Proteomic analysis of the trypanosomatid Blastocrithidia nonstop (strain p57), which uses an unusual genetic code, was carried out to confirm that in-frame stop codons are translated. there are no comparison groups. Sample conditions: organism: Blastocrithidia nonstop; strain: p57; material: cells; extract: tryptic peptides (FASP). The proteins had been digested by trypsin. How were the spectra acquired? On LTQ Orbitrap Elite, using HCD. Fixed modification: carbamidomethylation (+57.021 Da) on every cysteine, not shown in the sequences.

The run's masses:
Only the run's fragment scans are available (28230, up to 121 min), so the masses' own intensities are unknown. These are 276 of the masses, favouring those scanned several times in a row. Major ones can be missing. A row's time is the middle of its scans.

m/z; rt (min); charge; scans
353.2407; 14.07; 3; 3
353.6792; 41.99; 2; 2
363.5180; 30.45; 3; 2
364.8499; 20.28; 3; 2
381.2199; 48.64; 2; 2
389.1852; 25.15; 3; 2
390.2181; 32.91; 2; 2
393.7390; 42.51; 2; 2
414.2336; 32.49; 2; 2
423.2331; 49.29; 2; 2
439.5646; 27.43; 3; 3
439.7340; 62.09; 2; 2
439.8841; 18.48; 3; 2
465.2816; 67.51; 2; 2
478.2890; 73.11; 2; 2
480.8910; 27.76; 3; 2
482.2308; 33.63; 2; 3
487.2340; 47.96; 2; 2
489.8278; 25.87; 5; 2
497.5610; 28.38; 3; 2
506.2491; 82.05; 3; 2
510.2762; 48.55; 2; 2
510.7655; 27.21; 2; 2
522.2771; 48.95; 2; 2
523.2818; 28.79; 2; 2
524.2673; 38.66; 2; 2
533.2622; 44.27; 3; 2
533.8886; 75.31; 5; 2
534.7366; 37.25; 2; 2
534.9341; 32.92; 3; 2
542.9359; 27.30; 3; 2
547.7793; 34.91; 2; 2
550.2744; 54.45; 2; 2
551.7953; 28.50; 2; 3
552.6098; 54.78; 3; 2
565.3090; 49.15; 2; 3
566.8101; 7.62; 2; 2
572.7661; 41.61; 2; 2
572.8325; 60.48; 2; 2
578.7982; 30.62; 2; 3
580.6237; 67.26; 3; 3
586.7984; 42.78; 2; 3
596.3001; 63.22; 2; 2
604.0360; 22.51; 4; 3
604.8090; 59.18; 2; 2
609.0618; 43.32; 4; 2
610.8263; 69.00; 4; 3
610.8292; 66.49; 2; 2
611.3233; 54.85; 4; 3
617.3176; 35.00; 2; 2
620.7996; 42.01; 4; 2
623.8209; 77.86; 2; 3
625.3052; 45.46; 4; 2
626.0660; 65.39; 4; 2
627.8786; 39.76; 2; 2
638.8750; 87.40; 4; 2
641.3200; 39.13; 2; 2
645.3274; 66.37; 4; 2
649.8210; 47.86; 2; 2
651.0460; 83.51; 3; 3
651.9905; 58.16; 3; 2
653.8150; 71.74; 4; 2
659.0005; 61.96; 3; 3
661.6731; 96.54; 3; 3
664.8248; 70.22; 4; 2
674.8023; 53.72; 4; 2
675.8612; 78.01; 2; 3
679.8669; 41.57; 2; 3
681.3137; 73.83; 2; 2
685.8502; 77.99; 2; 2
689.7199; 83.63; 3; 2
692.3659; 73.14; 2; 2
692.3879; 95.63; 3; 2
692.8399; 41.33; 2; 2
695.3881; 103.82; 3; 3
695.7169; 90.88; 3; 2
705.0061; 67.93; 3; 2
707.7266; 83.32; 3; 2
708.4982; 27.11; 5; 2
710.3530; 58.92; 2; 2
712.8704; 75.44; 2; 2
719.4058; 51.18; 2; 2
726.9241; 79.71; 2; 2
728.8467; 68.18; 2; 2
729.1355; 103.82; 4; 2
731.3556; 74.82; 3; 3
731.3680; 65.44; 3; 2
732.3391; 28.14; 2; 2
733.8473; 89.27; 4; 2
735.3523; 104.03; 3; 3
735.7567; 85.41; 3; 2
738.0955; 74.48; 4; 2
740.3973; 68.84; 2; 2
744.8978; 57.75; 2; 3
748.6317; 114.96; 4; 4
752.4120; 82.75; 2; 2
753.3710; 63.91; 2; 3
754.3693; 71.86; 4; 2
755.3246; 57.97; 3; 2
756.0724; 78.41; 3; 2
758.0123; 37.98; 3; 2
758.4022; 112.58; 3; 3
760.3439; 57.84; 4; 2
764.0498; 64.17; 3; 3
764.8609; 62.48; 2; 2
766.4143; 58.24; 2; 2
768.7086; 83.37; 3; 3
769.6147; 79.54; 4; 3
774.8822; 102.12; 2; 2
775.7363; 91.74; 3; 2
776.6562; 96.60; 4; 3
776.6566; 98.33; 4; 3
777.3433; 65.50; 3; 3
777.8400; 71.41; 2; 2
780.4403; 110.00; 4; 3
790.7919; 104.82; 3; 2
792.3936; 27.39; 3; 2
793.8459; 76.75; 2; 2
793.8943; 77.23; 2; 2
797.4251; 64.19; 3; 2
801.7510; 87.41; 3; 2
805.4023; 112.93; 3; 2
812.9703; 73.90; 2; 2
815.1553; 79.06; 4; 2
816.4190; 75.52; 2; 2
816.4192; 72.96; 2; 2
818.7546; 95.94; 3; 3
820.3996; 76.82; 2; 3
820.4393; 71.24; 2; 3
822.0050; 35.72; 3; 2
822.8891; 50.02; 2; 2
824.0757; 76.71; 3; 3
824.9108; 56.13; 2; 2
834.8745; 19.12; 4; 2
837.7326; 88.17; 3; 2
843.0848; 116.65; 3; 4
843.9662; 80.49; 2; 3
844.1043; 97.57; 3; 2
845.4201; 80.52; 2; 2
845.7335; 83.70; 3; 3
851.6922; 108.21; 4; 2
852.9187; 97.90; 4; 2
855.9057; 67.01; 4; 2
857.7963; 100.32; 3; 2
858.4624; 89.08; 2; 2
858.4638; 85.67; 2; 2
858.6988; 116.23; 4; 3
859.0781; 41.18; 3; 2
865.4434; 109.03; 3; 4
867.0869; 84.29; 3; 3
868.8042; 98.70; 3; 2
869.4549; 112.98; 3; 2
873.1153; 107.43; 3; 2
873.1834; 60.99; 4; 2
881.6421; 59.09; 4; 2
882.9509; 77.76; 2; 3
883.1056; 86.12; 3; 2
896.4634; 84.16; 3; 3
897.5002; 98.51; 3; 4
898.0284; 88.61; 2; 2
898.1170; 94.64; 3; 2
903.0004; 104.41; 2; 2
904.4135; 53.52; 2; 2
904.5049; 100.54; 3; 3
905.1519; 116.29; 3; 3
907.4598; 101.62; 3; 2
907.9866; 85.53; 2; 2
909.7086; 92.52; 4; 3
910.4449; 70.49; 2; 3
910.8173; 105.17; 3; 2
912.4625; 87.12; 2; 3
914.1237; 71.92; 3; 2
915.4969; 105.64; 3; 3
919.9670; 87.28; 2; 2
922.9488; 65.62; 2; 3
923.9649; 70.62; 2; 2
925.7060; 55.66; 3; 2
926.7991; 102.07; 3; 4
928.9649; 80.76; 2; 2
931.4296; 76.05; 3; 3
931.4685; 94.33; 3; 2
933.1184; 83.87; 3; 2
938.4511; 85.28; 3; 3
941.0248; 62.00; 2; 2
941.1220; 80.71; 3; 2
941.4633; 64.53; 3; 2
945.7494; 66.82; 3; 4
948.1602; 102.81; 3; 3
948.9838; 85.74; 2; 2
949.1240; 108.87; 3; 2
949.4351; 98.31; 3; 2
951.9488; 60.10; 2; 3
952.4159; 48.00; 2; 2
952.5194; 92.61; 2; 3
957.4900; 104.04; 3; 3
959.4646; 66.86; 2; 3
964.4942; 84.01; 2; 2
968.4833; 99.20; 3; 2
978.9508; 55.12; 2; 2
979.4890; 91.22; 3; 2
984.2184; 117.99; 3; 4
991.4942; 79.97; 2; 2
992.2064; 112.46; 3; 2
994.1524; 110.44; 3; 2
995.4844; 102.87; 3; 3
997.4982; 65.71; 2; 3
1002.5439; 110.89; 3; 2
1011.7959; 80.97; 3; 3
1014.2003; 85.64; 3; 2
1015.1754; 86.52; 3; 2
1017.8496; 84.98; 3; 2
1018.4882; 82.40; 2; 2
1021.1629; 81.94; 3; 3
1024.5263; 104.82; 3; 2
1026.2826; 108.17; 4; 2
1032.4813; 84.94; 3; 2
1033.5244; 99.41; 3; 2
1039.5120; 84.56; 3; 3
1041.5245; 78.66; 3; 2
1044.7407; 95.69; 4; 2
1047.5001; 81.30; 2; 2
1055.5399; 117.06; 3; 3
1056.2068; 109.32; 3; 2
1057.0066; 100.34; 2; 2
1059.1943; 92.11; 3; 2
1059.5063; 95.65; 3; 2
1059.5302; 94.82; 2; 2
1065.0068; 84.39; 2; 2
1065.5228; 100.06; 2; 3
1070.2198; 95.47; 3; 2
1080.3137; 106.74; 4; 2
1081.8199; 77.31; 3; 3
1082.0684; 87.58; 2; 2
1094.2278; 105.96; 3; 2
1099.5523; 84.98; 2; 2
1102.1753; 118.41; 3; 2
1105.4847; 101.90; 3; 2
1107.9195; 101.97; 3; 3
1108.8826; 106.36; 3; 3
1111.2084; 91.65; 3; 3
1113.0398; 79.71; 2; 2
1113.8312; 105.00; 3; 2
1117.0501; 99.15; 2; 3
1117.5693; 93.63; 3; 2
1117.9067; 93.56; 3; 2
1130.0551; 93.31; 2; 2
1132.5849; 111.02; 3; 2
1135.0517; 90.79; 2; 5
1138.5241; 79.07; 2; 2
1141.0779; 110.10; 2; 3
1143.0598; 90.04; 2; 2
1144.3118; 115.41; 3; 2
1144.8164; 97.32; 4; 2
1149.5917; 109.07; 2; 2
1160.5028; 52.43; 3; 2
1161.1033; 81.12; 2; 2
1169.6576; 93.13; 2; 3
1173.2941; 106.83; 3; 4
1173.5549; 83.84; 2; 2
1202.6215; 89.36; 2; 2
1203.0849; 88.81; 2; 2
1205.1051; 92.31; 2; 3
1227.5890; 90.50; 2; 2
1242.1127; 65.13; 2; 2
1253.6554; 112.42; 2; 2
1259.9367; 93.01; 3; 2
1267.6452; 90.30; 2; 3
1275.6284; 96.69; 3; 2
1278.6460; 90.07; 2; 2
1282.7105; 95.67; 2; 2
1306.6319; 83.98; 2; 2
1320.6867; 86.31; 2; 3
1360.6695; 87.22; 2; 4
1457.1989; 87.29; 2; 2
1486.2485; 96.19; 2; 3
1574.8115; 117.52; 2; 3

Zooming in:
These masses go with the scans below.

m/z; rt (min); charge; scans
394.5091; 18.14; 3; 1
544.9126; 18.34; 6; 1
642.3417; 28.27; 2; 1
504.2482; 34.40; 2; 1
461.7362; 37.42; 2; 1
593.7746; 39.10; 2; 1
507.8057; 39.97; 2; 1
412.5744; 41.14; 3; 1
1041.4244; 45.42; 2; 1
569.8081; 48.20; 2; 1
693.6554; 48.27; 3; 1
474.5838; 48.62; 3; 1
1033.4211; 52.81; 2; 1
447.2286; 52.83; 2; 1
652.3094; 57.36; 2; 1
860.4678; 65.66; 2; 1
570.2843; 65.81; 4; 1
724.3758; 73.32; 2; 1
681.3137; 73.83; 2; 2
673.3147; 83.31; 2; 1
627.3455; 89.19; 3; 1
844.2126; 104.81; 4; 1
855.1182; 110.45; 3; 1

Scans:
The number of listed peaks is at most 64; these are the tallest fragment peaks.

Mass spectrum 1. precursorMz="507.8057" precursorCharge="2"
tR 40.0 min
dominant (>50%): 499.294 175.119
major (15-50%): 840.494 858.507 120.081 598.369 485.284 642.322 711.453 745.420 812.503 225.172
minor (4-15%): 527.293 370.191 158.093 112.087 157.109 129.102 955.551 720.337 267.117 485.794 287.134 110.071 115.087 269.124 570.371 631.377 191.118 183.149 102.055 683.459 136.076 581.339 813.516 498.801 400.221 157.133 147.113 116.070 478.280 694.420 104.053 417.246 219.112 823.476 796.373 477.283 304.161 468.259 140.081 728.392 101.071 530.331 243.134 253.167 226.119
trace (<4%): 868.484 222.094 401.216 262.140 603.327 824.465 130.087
Possible peptides:
1. RLNTILER, confident, 99%
Ions assigned:
102.055,E immonium
112.087,R-NH3 immonium
157.109,y1-H2O
158.093,y1-NH3
175.119,y1
243.134,internal LE
253.167,b2-NH3
287.134,y2-NH3
304.161,y2
400.221,y3-NH3
417.246,y3
468.259,b4-NH3
485.284,b4
498.801,prec-H2O^2
499.294,prec-NH3^2
530.331,y4
570.371,a5
581.339,b5-NH3
598.369,b5
631.377,y5
683.459,a6
694.420,b6-NH3
711.453,b6
728.392,y6-NH3
745.420,y6
812.503,a7
823.476,b7-NH3
840.494,b7
858.507,y7

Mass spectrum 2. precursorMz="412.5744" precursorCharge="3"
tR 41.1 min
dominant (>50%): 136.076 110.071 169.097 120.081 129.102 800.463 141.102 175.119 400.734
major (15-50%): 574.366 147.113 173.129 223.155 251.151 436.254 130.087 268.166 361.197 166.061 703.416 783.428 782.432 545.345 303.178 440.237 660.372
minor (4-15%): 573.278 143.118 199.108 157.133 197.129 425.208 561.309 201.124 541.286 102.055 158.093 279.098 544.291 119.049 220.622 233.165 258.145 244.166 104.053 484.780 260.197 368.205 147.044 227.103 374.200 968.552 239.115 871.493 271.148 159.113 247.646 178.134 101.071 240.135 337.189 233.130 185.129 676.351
Possible peptides:
1. PAVPAPESAIKR, confident, 99%
Ions assigned:
102.055,E immonium
141.102,a2
158.093,y1-NH3
169.097,b2
175.119,y1
268.166,b3
400.734,y7^2
436.254,b5
484.780,y9^2
574.366,y5
703.416,y6
800.463,y7
871.493,y8
968.552,y9

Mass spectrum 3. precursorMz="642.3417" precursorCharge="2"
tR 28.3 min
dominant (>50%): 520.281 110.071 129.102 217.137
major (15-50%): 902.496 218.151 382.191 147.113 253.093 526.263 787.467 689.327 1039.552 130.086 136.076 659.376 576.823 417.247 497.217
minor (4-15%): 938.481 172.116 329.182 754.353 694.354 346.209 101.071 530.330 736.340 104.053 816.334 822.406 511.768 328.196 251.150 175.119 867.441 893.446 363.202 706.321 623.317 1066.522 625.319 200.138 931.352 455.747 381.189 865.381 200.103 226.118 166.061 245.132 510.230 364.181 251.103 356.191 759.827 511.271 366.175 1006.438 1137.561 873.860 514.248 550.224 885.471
Possible peptides:
1. MLHDKELAQAK, confident, 99%
Ions assigned:
101.071,Q immonium
104.053,M immonium
110.071,H immonium
129.102,y1-H2O
130.086,y1-NH3
147.113,y1
200.103,internal AQ
200.138,y2-H2O
217.137,a2
218.151,y2
245.132,b2
251.150,internal LH
253.093,internal HD
328.196,y3-H2O
329.182,y3-NH3
346.209,y3
364.181,b3-H2O
366.175,internal LHD
381.189,internal HDK
382.191,b3
417.247,y4
497.217,b4
510.230,internal HDKE
511.271,y9-H2O^2
511.768,y9-NH3^2
520.281,y9^2
530.330,y5
576.823,y10^2
625.319,b5
659.376,y6
736.340,b6-H2O
754.353,b6
787.467,y7
867.441,b7
885.471,y8-NH3
902.496,y8
938.481,b8
1039.552,y9

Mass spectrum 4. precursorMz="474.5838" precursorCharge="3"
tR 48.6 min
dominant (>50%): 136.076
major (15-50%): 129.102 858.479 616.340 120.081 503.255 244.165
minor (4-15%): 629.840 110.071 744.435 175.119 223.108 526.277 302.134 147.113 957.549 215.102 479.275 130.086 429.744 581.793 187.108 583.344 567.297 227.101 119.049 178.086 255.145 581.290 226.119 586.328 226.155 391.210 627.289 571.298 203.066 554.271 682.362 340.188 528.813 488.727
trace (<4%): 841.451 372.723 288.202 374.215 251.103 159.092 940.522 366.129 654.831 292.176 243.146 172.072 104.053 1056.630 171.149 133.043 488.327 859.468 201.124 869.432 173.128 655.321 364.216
Possible peptides:
1. YSDVVNKLEQAR, confident, 99%
Ions assigned:
136.076,Y immonium
175.119,y1
187.108,internal DV-CO
203.066,internal SD
215.102,internal DV
223.108,a2
243.146,internal NK
251.103,b2
302.134,internal SDV
366.129,b3
372.723,y6^2
374.215,y3
429.744,y7^2
479.275,y8^2
503.255,y4
528.813,y9^2
586.328,y10^2
616.340,y5
629.840,y11^2
744.435,y6
841.451,y7-NH3
858.479,y7
940.522,y8-NH3
957.549,y8

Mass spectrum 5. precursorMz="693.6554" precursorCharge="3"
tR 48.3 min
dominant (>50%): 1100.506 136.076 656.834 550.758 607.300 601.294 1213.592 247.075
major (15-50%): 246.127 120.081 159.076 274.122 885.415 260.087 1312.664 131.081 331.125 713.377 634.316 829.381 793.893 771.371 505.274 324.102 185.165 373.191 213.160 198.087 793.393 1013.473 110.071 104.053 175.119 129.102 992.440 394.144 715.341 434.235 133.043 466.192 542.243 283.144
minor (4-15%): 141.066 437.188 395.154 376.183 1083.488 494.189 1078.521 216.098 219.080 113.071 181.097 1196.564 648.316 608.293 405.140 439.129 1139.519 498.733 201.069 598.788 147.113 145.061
Possible peptides:
1. ASGDYCIVISQNHEAGTTR, confident, 99%
Ions assigned:
110.071,H immonium
131.081,a2
133.043,C(cam) immonium
136.076,Y immonium
141.066,b2-H2O
145.061,internal SG
159.076,b2
175.119,y1
185.165,internal IV-CO
198.087,b3-H2O
213.160,internal IV
216.098,b3
246.127,internal CI-CO
260.087,internal SGD
274.122,internal CI
324.102,internal YC
331.125,b4
373.191,internal CIV
434.235,y4
437.188,internal YCI
439.129,internal DYC
466.192,a5
494.189,b5
498.733,y9-NH3^2
505.274,y5
542.243,y10-NH3^2
550.758,y10^2
598.788,y11-NH3^2
607.300,y11^2
634.316,y6
648.316,y12-NH3^2
656.834,y12^2
713.377,y13^2
771.371,y7
793.393,y14^2
793.893,y14^2 13C
885.415,y8
1013.473,y9
1083.488,y10-NH3
1100.506,y10
1196.564,y11-NH3
1213.592,y11
1312.664,y12

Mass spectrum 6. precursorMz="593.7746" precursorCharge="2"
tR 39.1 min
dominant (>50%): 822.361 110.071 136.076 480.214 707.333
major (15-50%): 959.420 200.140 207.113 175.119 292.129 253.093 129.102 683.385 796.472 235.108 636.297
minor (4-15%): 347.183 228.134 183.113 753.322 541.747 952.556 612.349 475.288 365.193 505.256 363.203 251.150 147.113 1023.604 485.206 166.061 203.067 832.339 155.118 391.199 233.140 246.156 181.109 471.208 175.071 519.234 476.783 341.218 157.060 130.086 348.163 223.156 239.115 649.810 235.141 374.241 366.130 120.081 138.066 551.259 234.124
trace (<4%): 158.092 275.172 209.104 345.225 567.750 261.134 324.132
Possible peptides:
1. NLHDAMCVAR, confident, 99%
Ions assigned:
110.071,H immonium
158.092,y1-NH3
175.119,y1
200.140,a2
223.156,internal LH-CO
228.134,b2
246.156,y2
251.150,internal LH
253.093,internal HD
324.132,internal HDA
345.225,y3
347.183,b3-H2O
348.163,b3-NH3
365.193,b3
505.256,y4
551.259,b5
636.297,y5
707.333,y6
822.361,y7
959.420,y8
Likely also present: YAGVIAHTVGAK [z=2] - y1 147.113, b2 235.108, y3 275.172, b3 292.129, y4 374.241, b4 391.199, y5 475.288, y6 612.349, y7 683.385, y8 796.472, y10 952.556

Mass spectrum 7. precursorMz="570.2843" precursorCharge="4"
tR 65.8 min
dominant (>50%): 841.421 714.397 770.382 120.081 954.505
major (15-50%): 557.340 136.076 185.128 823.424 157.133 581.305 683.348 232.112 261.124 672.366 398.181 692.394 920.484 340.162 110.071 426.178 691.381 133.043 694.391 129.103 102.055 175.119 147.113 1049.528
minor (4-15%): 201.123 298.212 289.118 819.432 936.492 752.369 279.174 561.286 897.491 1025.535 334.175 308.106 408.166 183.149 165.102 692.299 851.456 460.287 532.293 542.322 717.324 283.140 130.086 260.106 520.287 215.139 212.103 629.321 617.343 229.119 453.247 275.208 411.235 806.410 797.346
Possible peptides:
1. TTHIQLEFCVETFDPNAKK, confident, 99%
Ions assigned:
102.055,E immonium
110.071,H immonium
120.081,F immonium
129.103,y1-H2O
130.086,y1-NH3
133.043,C(cam) immonium
147.113,y1
275.208,y2
279.174,y5^2
283.140,internal PNA
340.162,b3
411.235,internal PNAK
453.247,b4
460.287,y4
557.340,y5
581.305,b5
672.366,y6
694.391,b6
806.410,b7-NH3
819.432,y7
823.424,b7
920.484,y8
1049.528,y9

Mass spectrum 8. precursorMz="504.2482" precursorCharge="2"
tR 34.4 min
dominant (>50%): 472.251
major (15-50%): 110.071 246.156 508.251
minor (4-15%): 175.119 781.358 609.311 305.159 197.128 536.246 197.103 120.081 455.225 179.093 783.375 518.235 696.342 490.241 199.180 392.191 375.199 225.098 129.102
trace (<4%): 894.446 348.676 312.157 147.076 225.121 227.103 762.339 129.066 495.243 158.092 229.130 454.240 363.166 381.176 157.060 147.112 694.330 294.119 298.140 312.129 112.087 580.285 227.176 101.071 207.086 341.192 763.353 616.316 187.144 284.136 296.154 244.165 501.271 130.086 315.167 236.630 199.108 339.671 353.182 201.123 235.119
Possible peptides:
1. (pyro)-QLSSHPEAR, confident, 99%
Ions assigned:
101.071,Q immonium
110.071,H immonium
112.087,R-NH3 immonium
158.092,y1-NH3
175.119,y1
197.103,internal SH-CO
197.128,a2
199.108,internal PE-CO
201.123,internal LS
207.086,internal SH-H2O
225.098,internal SH
225.121,b2
227.103,internal PE
229.130,y2-NH3
235.119,internal HP
236.630,y4^2
246.156,y2
294.119,internal SSH-H2O
296.154,y5-H2O^2
298.140,internal PEA
305.159,y5^2
312.129,internal SSH
312.157,b3
339.671,y6-H2O^2
348.676,y6^2
375.199,y3
381.176,b4-H2O
392.191,y7^2
454.240,y4-H2O
455.225,y4-NH3
472.251,y4
495.243,prec-H2O^2
508.251,a5
518.235,b5-H2O
536.246,b5
609.311,y5
696.342,y6
762.339,b7
783.375,y7

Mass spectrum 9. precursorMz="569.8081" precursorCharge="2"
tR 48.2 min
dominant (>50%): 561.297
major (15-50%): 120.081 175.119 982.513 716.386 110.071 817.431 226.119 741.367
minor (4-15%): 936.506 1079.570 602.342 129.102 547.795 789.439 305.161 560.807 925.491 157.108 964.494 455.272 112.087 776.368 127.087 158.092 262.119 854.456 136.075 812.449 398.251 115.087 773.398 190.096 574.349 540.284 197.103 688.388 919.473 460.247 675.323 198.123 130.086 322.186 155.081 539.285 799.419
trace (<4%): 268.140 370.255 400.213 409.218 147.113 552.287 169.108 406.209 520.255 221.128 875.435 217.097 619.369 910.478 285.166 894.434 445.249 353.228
Possible peptides:
1. RGAIGFNTFR, confident, 99%
Ions assigned:
112.087,R-NH3 immonium
120.081,F immonium
157.108,y1-H2O
158.092,y1-NH3
175.119,y1
197.103,b2-NH3
262.119,internal FN
268.140,b3-NH3
285.166,b3
305.161,y2-NH3
322.186,y2
370.255,a4
398.251,b4
400.213,b8-H2O^2
406.209,y3-NH3
409.218,b8^2
455.272,b5
520.255,y4-NH3
560.807,prec-H2O^2
561.297,prec-NH3^2
574.349,a6
602.342,b6
688.388,a7
716.386,b7
741.367,y6
789.439,a8
799.419,b8-H2O
817.431,b8
854.456,y7
925.491,y8
936.506,a9
964.494,b9
982.513,y9

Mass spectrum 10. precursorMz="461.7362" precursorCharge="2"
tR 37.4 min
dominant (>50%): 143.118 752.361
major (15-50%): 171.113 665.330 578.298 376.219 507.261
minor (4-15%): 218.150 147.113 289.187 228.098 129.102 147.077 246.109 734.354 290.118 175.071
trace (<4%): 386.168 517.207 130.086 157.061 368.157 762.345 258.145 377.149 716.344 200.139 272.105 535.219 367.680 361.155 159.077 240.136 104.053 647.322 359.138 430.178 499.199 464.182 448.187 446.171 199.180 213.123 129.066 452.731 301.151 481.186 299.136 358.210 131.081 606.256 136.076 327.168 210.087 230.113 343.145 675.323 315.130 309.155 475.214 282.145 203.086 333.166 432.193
Possible peptides:
1. GLSSAMSAAK, confident, 99%
Ions assigned:
104.053,M immonium
129.102,y1-H2O
130.086,y1-NH3
131.081,internal SA-CO
143.118,a2
147.077,internal SS-CO
147.113,y1
157.061,internal SS-H2O
159.077,internal SA
171.113,b2
175.071,internal SS
200.139,y2-H2O
203.086,internal AM
218.150,y2
228.098,internal SSA-H2O
230.113,internal SAA
240.136,b3-H2O
246.109,internal SSA
258.145,b3
272.105,internal SAM-H2O
289.187,y3
290.118,internal SAM
327.168,b4-H2O
333.166,y7^2
358.210,y4-H2O
361.155,internal AMSA
367.680,y8-H2O^2
376.219,y4
377.149,internal SSAM
452.731,prec-H2O^2
507.261,y5
578.298,y6
647.322,y7-H2O
665.330,y7
734.354,y8-H2O
752.361,y8

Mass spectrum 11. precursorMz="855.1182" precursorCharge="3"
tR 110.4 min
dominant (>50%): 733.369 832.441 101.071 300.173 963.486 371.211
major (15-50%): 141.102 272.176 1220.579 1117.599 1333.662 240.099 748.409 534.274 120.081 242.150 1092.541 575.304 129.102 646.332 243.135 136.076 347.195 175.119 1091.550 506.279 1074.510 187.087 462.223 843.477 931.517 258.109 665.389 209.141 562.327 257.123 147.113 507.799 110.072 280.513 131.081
Possible peptides:
1. LWAYLTIQQLLEQMVSALDAEK, confident, 99%
Ions assigned:
101.071,Q immonium
129.102,y1-H2O
136.076,Y immonium
147.113,y1
240.099,internal EQ-H2O
242.150,internal IQ
243.135,internal LE
257.123,internal QQ
258.109,internal EQ
272.176,a2
300.173,b2
347.195,y3
371.211,b3
462.223,y4
506.279,a4
534.274,b4
575.304,y5
646.332,y6
733.369,y7
748.409,b6
832.441,y8
843.477,b7-H2O
963.486,y9
1074.510,y10-NH3
1091.550,y10
1117.599,b9
1220.579,y11
1333.662,y12

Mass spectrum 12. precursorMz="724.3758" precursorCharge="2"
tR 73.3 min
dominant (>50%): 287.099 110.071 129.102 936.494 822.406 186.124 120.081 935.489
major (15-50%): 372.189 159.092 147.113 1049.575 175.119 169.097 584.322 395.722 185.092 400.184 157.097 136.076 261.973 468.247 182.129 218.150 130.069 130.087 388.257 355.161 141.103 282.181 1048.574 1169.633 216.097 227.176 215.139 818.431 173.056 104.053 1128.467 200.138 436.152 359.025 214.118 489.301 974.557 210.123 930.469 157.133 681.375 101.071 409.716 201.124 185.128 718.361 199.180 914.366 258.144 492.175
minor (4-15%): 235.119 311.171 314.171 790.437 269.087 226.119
Possible peptides:
1. GDNLLISMDTGIAK, confident, 99%
Ions assigned:
104.053,M immonium
129.102,y1-H2O
130.087,y1-NH3
147.113,y1
173.056,b2
200.138,y2-H2O
201.124,y2-NH3
218.150,y2
269.087,b3-H2O
287.099,b3
372.189,a4
388.257,y4
400.184,b4
468.247,y9^2
489.301,y5
822.406,y8
935.489,y9
1048.574,y10

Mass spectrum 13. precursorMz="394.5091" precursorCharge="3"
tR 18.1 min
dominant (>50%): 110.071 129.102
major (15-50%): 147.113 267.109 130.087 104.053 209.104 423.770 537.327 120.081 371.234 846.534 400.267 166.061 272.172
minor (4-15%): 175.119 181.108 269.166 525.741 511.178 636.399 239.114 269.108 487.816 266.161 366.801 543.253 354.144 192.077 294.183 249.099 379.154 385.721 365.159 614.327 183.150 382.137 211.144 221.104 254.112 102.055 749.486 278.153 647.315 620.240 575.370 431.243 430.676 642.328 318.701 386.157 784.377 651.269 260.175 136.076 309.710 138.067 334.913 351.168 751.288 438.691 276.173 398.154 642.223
Possible peptides:
1. MHEHSEHFK, confident, 99%
Ions assigned:
102.055,E immonium
104.053,M immonium
110.071,H immonium
120.081,F immonium
129.102,y1-H2O
130.087,y1-NH3
147.113,y1
269.108,b2
276.173,y2-H2O
294.183,y2
354.144,internal EHS
398.154,b3
431.243,y3
525.741,y8^2
543.253,y4-NH3
647.315,y5
751.288,b6
784.377,y6

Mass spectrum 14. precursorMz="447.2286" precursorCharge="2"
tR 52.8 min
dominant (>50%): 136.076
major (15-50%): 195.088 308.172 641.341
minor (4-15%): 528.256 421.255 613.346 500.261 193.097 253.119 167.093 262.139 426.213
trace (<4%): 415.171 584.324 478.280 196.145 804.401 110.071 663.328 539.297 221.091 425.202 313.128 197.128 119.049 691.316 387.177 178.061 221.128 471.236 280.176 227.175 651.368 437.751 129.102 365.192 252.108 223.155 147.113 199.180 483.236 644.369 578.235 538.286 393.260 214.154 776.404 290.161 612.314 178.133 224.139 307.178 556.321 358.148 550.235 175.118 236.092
Possible peptides:
1. GHILYGYA, confident, 98%
Ions assigned:
110.071,H immonium
136.076,Y immonium
167.093,a2
193.097,internal YG-CO
195.088,b2
199.180,internal IL-CO
221.091,internal YG
227.175,internal IL
253.119,y2
280.176,a3
290.161,b3-H2O
308.172,b3
393.260,a4
421.255,b4
556.321,a5
584.324,b5
613.346,a6
641.341,b6
776.404,a7
804.401,b7

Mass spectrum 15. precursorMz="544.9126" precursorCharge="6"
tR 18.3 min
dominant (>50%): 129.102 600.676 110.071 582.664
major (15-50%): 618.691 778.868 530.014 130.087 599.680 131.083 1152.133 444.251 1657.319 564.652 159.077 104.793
Possible peptides: none found

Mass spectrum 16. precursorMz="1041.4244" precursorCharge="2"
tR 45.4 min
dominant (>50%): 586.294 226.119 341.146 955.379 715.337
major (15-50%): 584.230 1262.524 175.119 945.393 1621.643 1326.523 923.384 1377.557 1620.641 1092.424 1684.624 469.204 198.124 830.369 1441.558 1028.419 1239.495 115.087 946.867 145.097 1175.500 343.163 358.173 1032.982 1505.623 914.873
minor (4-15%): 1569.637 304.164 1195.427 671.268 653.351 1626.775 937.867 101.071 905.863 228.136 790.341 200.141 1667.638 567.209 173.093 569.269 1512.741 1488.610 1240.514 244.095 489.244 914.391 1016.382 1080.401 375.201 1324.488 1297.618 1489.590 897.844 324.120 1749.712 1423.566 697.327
Possible peptides:
1. TAPQDQDSFM(ox)DDEPNAER, confident, 99%
Ions assigned:
101.071,Q immonium
145.097,a2
173.093,b2
175.119,y1
198.124,internal PQ-CO
226.119,internal PQ
244.095,internal QD
304.164,y2
341.146,internal PQD
358.173,y3-NH3
375.201,y3
469.204,internal PQDQ
489.244,y4
569.269,y5-NH3
584.230,internal PQDQD
586.294,y5
671.268,internal PQDQDS
697.327,y6-H2O
715.337,y6
830.369,y7
897.844,y15-H2O^2
923.384,y16-CH4SO^2
945.393,y8
946.867,y16-NH3^2
955.379,y16^2
1092.424,y9
1175.500,y10-CH4SO
1239.495,y10
1262.524,y11-CH4SO
1326.523,y11
1377.557,y12-CH4SO
1423.566,y12-H2O
1441.558,y12
1505.623,y13-CH4SO
1569.637,y13
1620.641,y14-CH4SO
1621.643,y14-CH4SO 13C
1667.638,y14-NH3
1684.624,y14

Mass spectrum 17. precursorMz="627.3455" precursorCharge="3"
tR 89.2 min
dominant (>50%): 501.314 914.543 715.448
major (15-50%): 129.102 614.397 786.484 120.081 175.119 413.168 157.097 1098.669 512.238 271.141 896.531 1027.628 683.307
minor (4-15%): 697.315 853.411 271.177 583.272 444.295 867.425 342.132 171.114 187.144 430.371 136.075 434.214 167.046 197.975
Possible peptides:
1. GVNPDEAVALGAATLGGVLR, confident, 99%
Ions assigned:
129.102,a2
157.097,b2
171.114,internal AV
175.119,y1
271.141,b3
271.177,y2-NH3
342.132,internal PDE
413.168,internal PDEA
444.295,y4
501.314,y5
512.238,internal PDEAV
583.272,internal PDEAVA
614.397,y6
683.307,b7
715.448,y7
786.484,y8
853.411,b9
896.531,y10-H2O
914.543,y10
1027.628,y11
1098.669,y12

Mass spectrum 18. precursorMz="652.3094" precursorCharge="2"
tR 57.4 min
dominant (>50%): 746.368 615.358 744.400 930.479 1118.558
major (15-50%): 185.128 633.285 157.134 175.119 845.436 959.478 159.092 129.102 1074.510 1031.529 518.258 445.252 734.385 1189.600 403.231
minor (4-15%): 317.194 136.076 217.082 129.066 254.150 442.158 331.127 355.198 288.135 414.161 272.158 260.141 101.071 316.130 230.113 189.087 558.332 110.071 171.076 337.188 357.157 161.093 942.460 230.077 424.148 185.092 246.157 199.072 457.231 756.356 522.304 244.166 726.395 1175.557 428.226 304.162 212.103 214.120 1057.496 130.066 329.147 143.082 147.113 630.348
Possible peptides:
1. GATDNVLDDVER, confident, 99%
Ions assigned:
101.071,a2
129.066,b2
175.119,y1
212.103,b3-H2O
230.113,b3
304.162,y2
329.147,internal DNV
331.127,internal TDN
403.231,y3
442.158,b5-NH3
518.258,y4
633.285,y5
746.368,y6
845.436,y7
942.460,y8-NH3
959.478,y8
1074.510,y9
1175.557,y10
Likely also present: LASTWEGIQAAR [z=2] - b2 185.128, y2 246.157, b3 272.158, y3 317.194, y4 445.252, y5 558.332, y6 615.358, y7 744.400, y8 930.479, y9 1031.529, y10 1118.558, y11 1189.600

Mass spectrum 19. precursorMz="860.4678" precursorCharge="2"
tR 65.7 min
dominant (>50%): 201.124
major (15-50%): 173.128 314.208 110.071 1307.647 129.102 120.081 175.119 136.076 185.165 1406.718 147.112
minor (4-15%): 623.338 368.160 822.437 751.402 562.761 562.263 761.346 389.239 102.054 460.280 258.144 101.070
Possible peptides:
1. TVLVSGAGNVAQYAIEK, confident, 99%
Ions assigned:
101.070,Q immonium
102.054,E immonium
129.102,y1-H2O
136.076,Y immonium
147.112,y1
173.128,a2
201.124,b2
258.144,y2-H2O
314.208,b3
389.239,y3
460.280,y4
623.338,y5
751.402,y6
822.437,y7
1307.647,y13
1406.718,y14

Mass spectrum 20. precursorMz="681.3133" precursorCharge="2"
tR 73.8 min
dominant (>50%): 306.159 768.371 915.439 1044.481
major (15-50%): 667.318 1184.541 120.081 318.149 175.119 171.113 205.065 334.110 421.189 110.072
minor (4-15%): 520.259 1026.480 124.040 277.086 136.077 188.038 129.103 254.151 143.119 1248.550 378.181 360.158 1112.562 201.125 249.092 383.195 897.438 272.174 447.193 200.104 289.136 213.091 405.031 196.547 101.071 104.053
Possible peptides:
1. LGM(ox)EFTFVDMR, confident, 99%
Ions assigned:
104.053,M immonium
120.081,F immonium
143.119,a2
171.113,b2
175.119,y1
205.065,internal GM(ox)
249.092,internal M(ox)E-CO
254.151,b3-CH4SO
277.086,internal M(ox)E
289.136,y2-NH3
306.159,y2
318.149,b3
334.110,internal GM(ox)E
383.195,b4-CH4SO
421.189,y3
447.193,b4
520.259,y4
667.318,y5
768.371,y6
897.438,y7-H2O
915.439,y7
1026.480,y8-H2O
1044.481,y8
1184.541,y10-CH4SO
1248.550,y10

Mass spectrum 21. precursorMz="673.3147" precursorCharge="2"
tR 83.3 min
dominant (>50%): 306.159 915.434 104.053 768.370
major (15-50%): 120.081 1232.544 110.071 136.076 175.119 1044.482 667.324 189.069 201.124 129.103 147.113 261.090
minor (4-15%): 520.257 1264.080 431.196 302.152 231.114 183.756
Relative to scan 20, the neutral mass is about 16.00 Da lighter. Shared peaks include scan 20's y1, y2, y4, y5, y6, y7 and y8. Shifted by that mass: that scan's b3 to 302.152, b4 to 431.196, y10 to 1232.544.
Possible peptides:
1. LGMEFTFVDMR, confident, 99%
Ions assigned:
104.053,M immonium
120.081,F immonium
175.119,y1
189.069,internal GM
261.090,internal ME
302.152,b3
306.159,y2
431.196,b4
520.257,y4
667.324,y5
768.370,y6
915.434,y7
1044.482,y8
1232.544,y10

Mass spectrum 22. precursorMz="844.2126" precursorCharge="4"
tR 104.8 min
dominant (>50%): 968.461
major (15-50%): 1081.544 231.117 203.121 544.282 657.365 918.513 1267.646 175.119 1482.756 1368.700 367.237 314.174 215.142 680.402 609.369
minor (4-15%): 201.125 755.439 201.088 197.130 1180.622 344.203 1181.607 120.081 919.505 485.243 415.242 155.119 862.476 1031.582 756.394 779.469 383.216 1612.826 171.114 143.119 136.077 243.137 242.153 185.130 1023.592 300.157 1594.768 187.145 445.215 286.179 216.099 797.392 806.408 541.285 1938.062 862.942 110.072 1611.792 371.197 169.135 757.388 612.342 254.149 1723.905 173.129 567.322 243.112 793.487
Possible peptides:
1. VMLAEIPVLGIEAVTIIQN(deam)TSVLPDEMIAHR, possible, 40%
2. VMLAEIPVLGIEAVTIIQ(deam)NTSVLPDEMIAHR, unlikely, 30%
3. VMLAEIPVLGIEAVTIIQNTSVLPDEMIAHR as its M+1 isotope, unlikely, 15%
The 1 Da shift has two readings: isotope or deamidation.
Ions assigned for the leading candidate:
110.072,H immonium
143.119,internal LG-CO
169.135,internal PV-CO
171.114,internal LG
173.129,internal VT-CO
175.119,y1
185.130,internal LA
187.145,internal TI-CO
197.130,internal PV
201.088,internal AE
201.125,internal VT
203.121,a2
215.142,internal TI
231.117,b2
242.153,internal IQ
243.137,internal EI
300.157,internal GIE
314.174,y5^2
344.203,b3
367.237,internal PVLG
371.197,internal GIEA
383.216,y3
415.242,b4
445.215,internal MLAE
541.285,y9^2
544.282,b5
657.365,b6
756.394,y6
797.392,y14-H2O^2
806.408,y14^2
862.942,y15^2
968.461,y8
1023.592,b10
1081.544,y9
1180.622,y10
1267.646,y11
1368.700,y12
1594.768,y14-NH3
1611.792,y14

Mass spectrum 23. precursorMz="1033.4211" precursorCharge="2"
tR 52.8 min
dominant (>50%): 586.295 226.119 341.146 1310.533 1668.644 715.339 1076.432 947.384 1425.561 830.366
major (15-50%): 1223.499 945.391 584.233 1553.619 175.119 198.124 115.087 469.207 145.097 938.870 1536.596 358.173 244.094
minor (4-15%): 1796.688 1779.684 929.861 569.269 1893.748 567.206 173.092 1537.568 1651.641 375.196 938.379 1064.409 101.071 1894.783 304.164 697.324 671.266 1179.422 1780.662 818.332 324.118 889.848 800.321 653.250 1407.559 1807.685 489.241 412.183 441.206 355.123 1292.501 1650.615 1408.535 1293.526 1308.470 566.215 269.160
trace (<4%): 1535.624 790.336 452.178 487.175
Relative to scan 16, the neutral mass is about 16.01 Da lighter. Shared peaks include scan 16's y1, y2, y3, y4, y5, y6, y7 and y8. Moved by the same mass: that scan's y9 to 1076.432, y10 to 1223.499, y11 to 1310.533, y12 to 1425.561, y13 to 1553.619.
Possible peptides:
1. TAPQDQDSFMDDEPNAER, confident, 99%
Ions assigned:
101.071,Q immonium
145.097,a2
173.092,b2
175.119,y1
198.124,internal PQ-CO
226.119,internal PQ
244.094,internal QD
304.164,y2
341.146,internal PQD
358.173,y3-NH3
375.196,y3
412.183,internal APQD
469.207,internal PQDQ
487.175,internal QDQD
489.241,y4
569.269,y5-NH3
584.233,internal PQDQD
586.295,y5
671.266,internal PQDQDS
697.324,y6-H2O
715.339,y6
830.366,y7
889.848,y15-H2O^2
938.379,y16-H2O^2
938.870,y16-NH3^2
945.391,y8
947.384,y16^2
1076.432,y9
1223.499,y10
1310.533,y11
1407.559,y12-H2O
1408.535,y12-NH3
1425.561,y12
1536.596,y13-NH3
1553.619,y13
1668.644,y14
1779.684,y15-NH3
1796.688,y15
1893.748,y16

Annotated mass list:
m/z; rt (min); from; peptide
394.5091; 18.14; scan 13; MHEHSEHFK
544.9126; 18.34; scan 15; not assigned
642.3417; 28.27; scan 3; MLHDKELAQAK
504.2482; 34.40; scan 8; (pyro)-QLSSHPEAR
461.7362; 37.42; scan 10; GLSSAMSAAK
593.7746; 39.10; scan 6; NLHDAMCVAR
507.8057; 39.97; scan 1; RLNTILER
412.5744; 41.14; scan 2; PAVPAPESAIKR
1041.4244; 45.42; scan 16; TAPQDQDSFM(ox)DDEPNAER
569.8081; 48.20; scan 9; RGAIGFNTFR
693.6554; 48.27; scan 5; ASGDYCIVISQNHEAGTTR
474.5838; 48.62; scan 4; YSDVVNKLEQAR
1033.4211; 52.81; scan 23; TAPQDQDSFMDDEPNAER
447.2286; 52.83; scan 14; GHILYGYA
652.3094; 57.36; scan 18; GATDNVLDDVER
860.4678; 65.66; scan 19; TVLVSGAGNVAQYAIEK
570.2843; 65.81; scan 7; TTHIQLEFCVETFDPNAKK
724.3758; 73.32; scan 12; GDNLLISMDTGIAK
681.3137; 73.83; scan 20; LGM(ox)EFTFVDMR
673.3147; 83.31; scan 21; LGMEFTFVDMR
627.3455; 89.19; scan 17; GVNPDEAVALGAATLGGVLR
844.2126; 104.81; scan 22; VMLAEIPVLGIEAVTIIQN(deam)TSVLPDEMIAHR (uncertain)
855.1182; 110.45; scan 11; LWAYLTIQQLLEQMVSALDAEK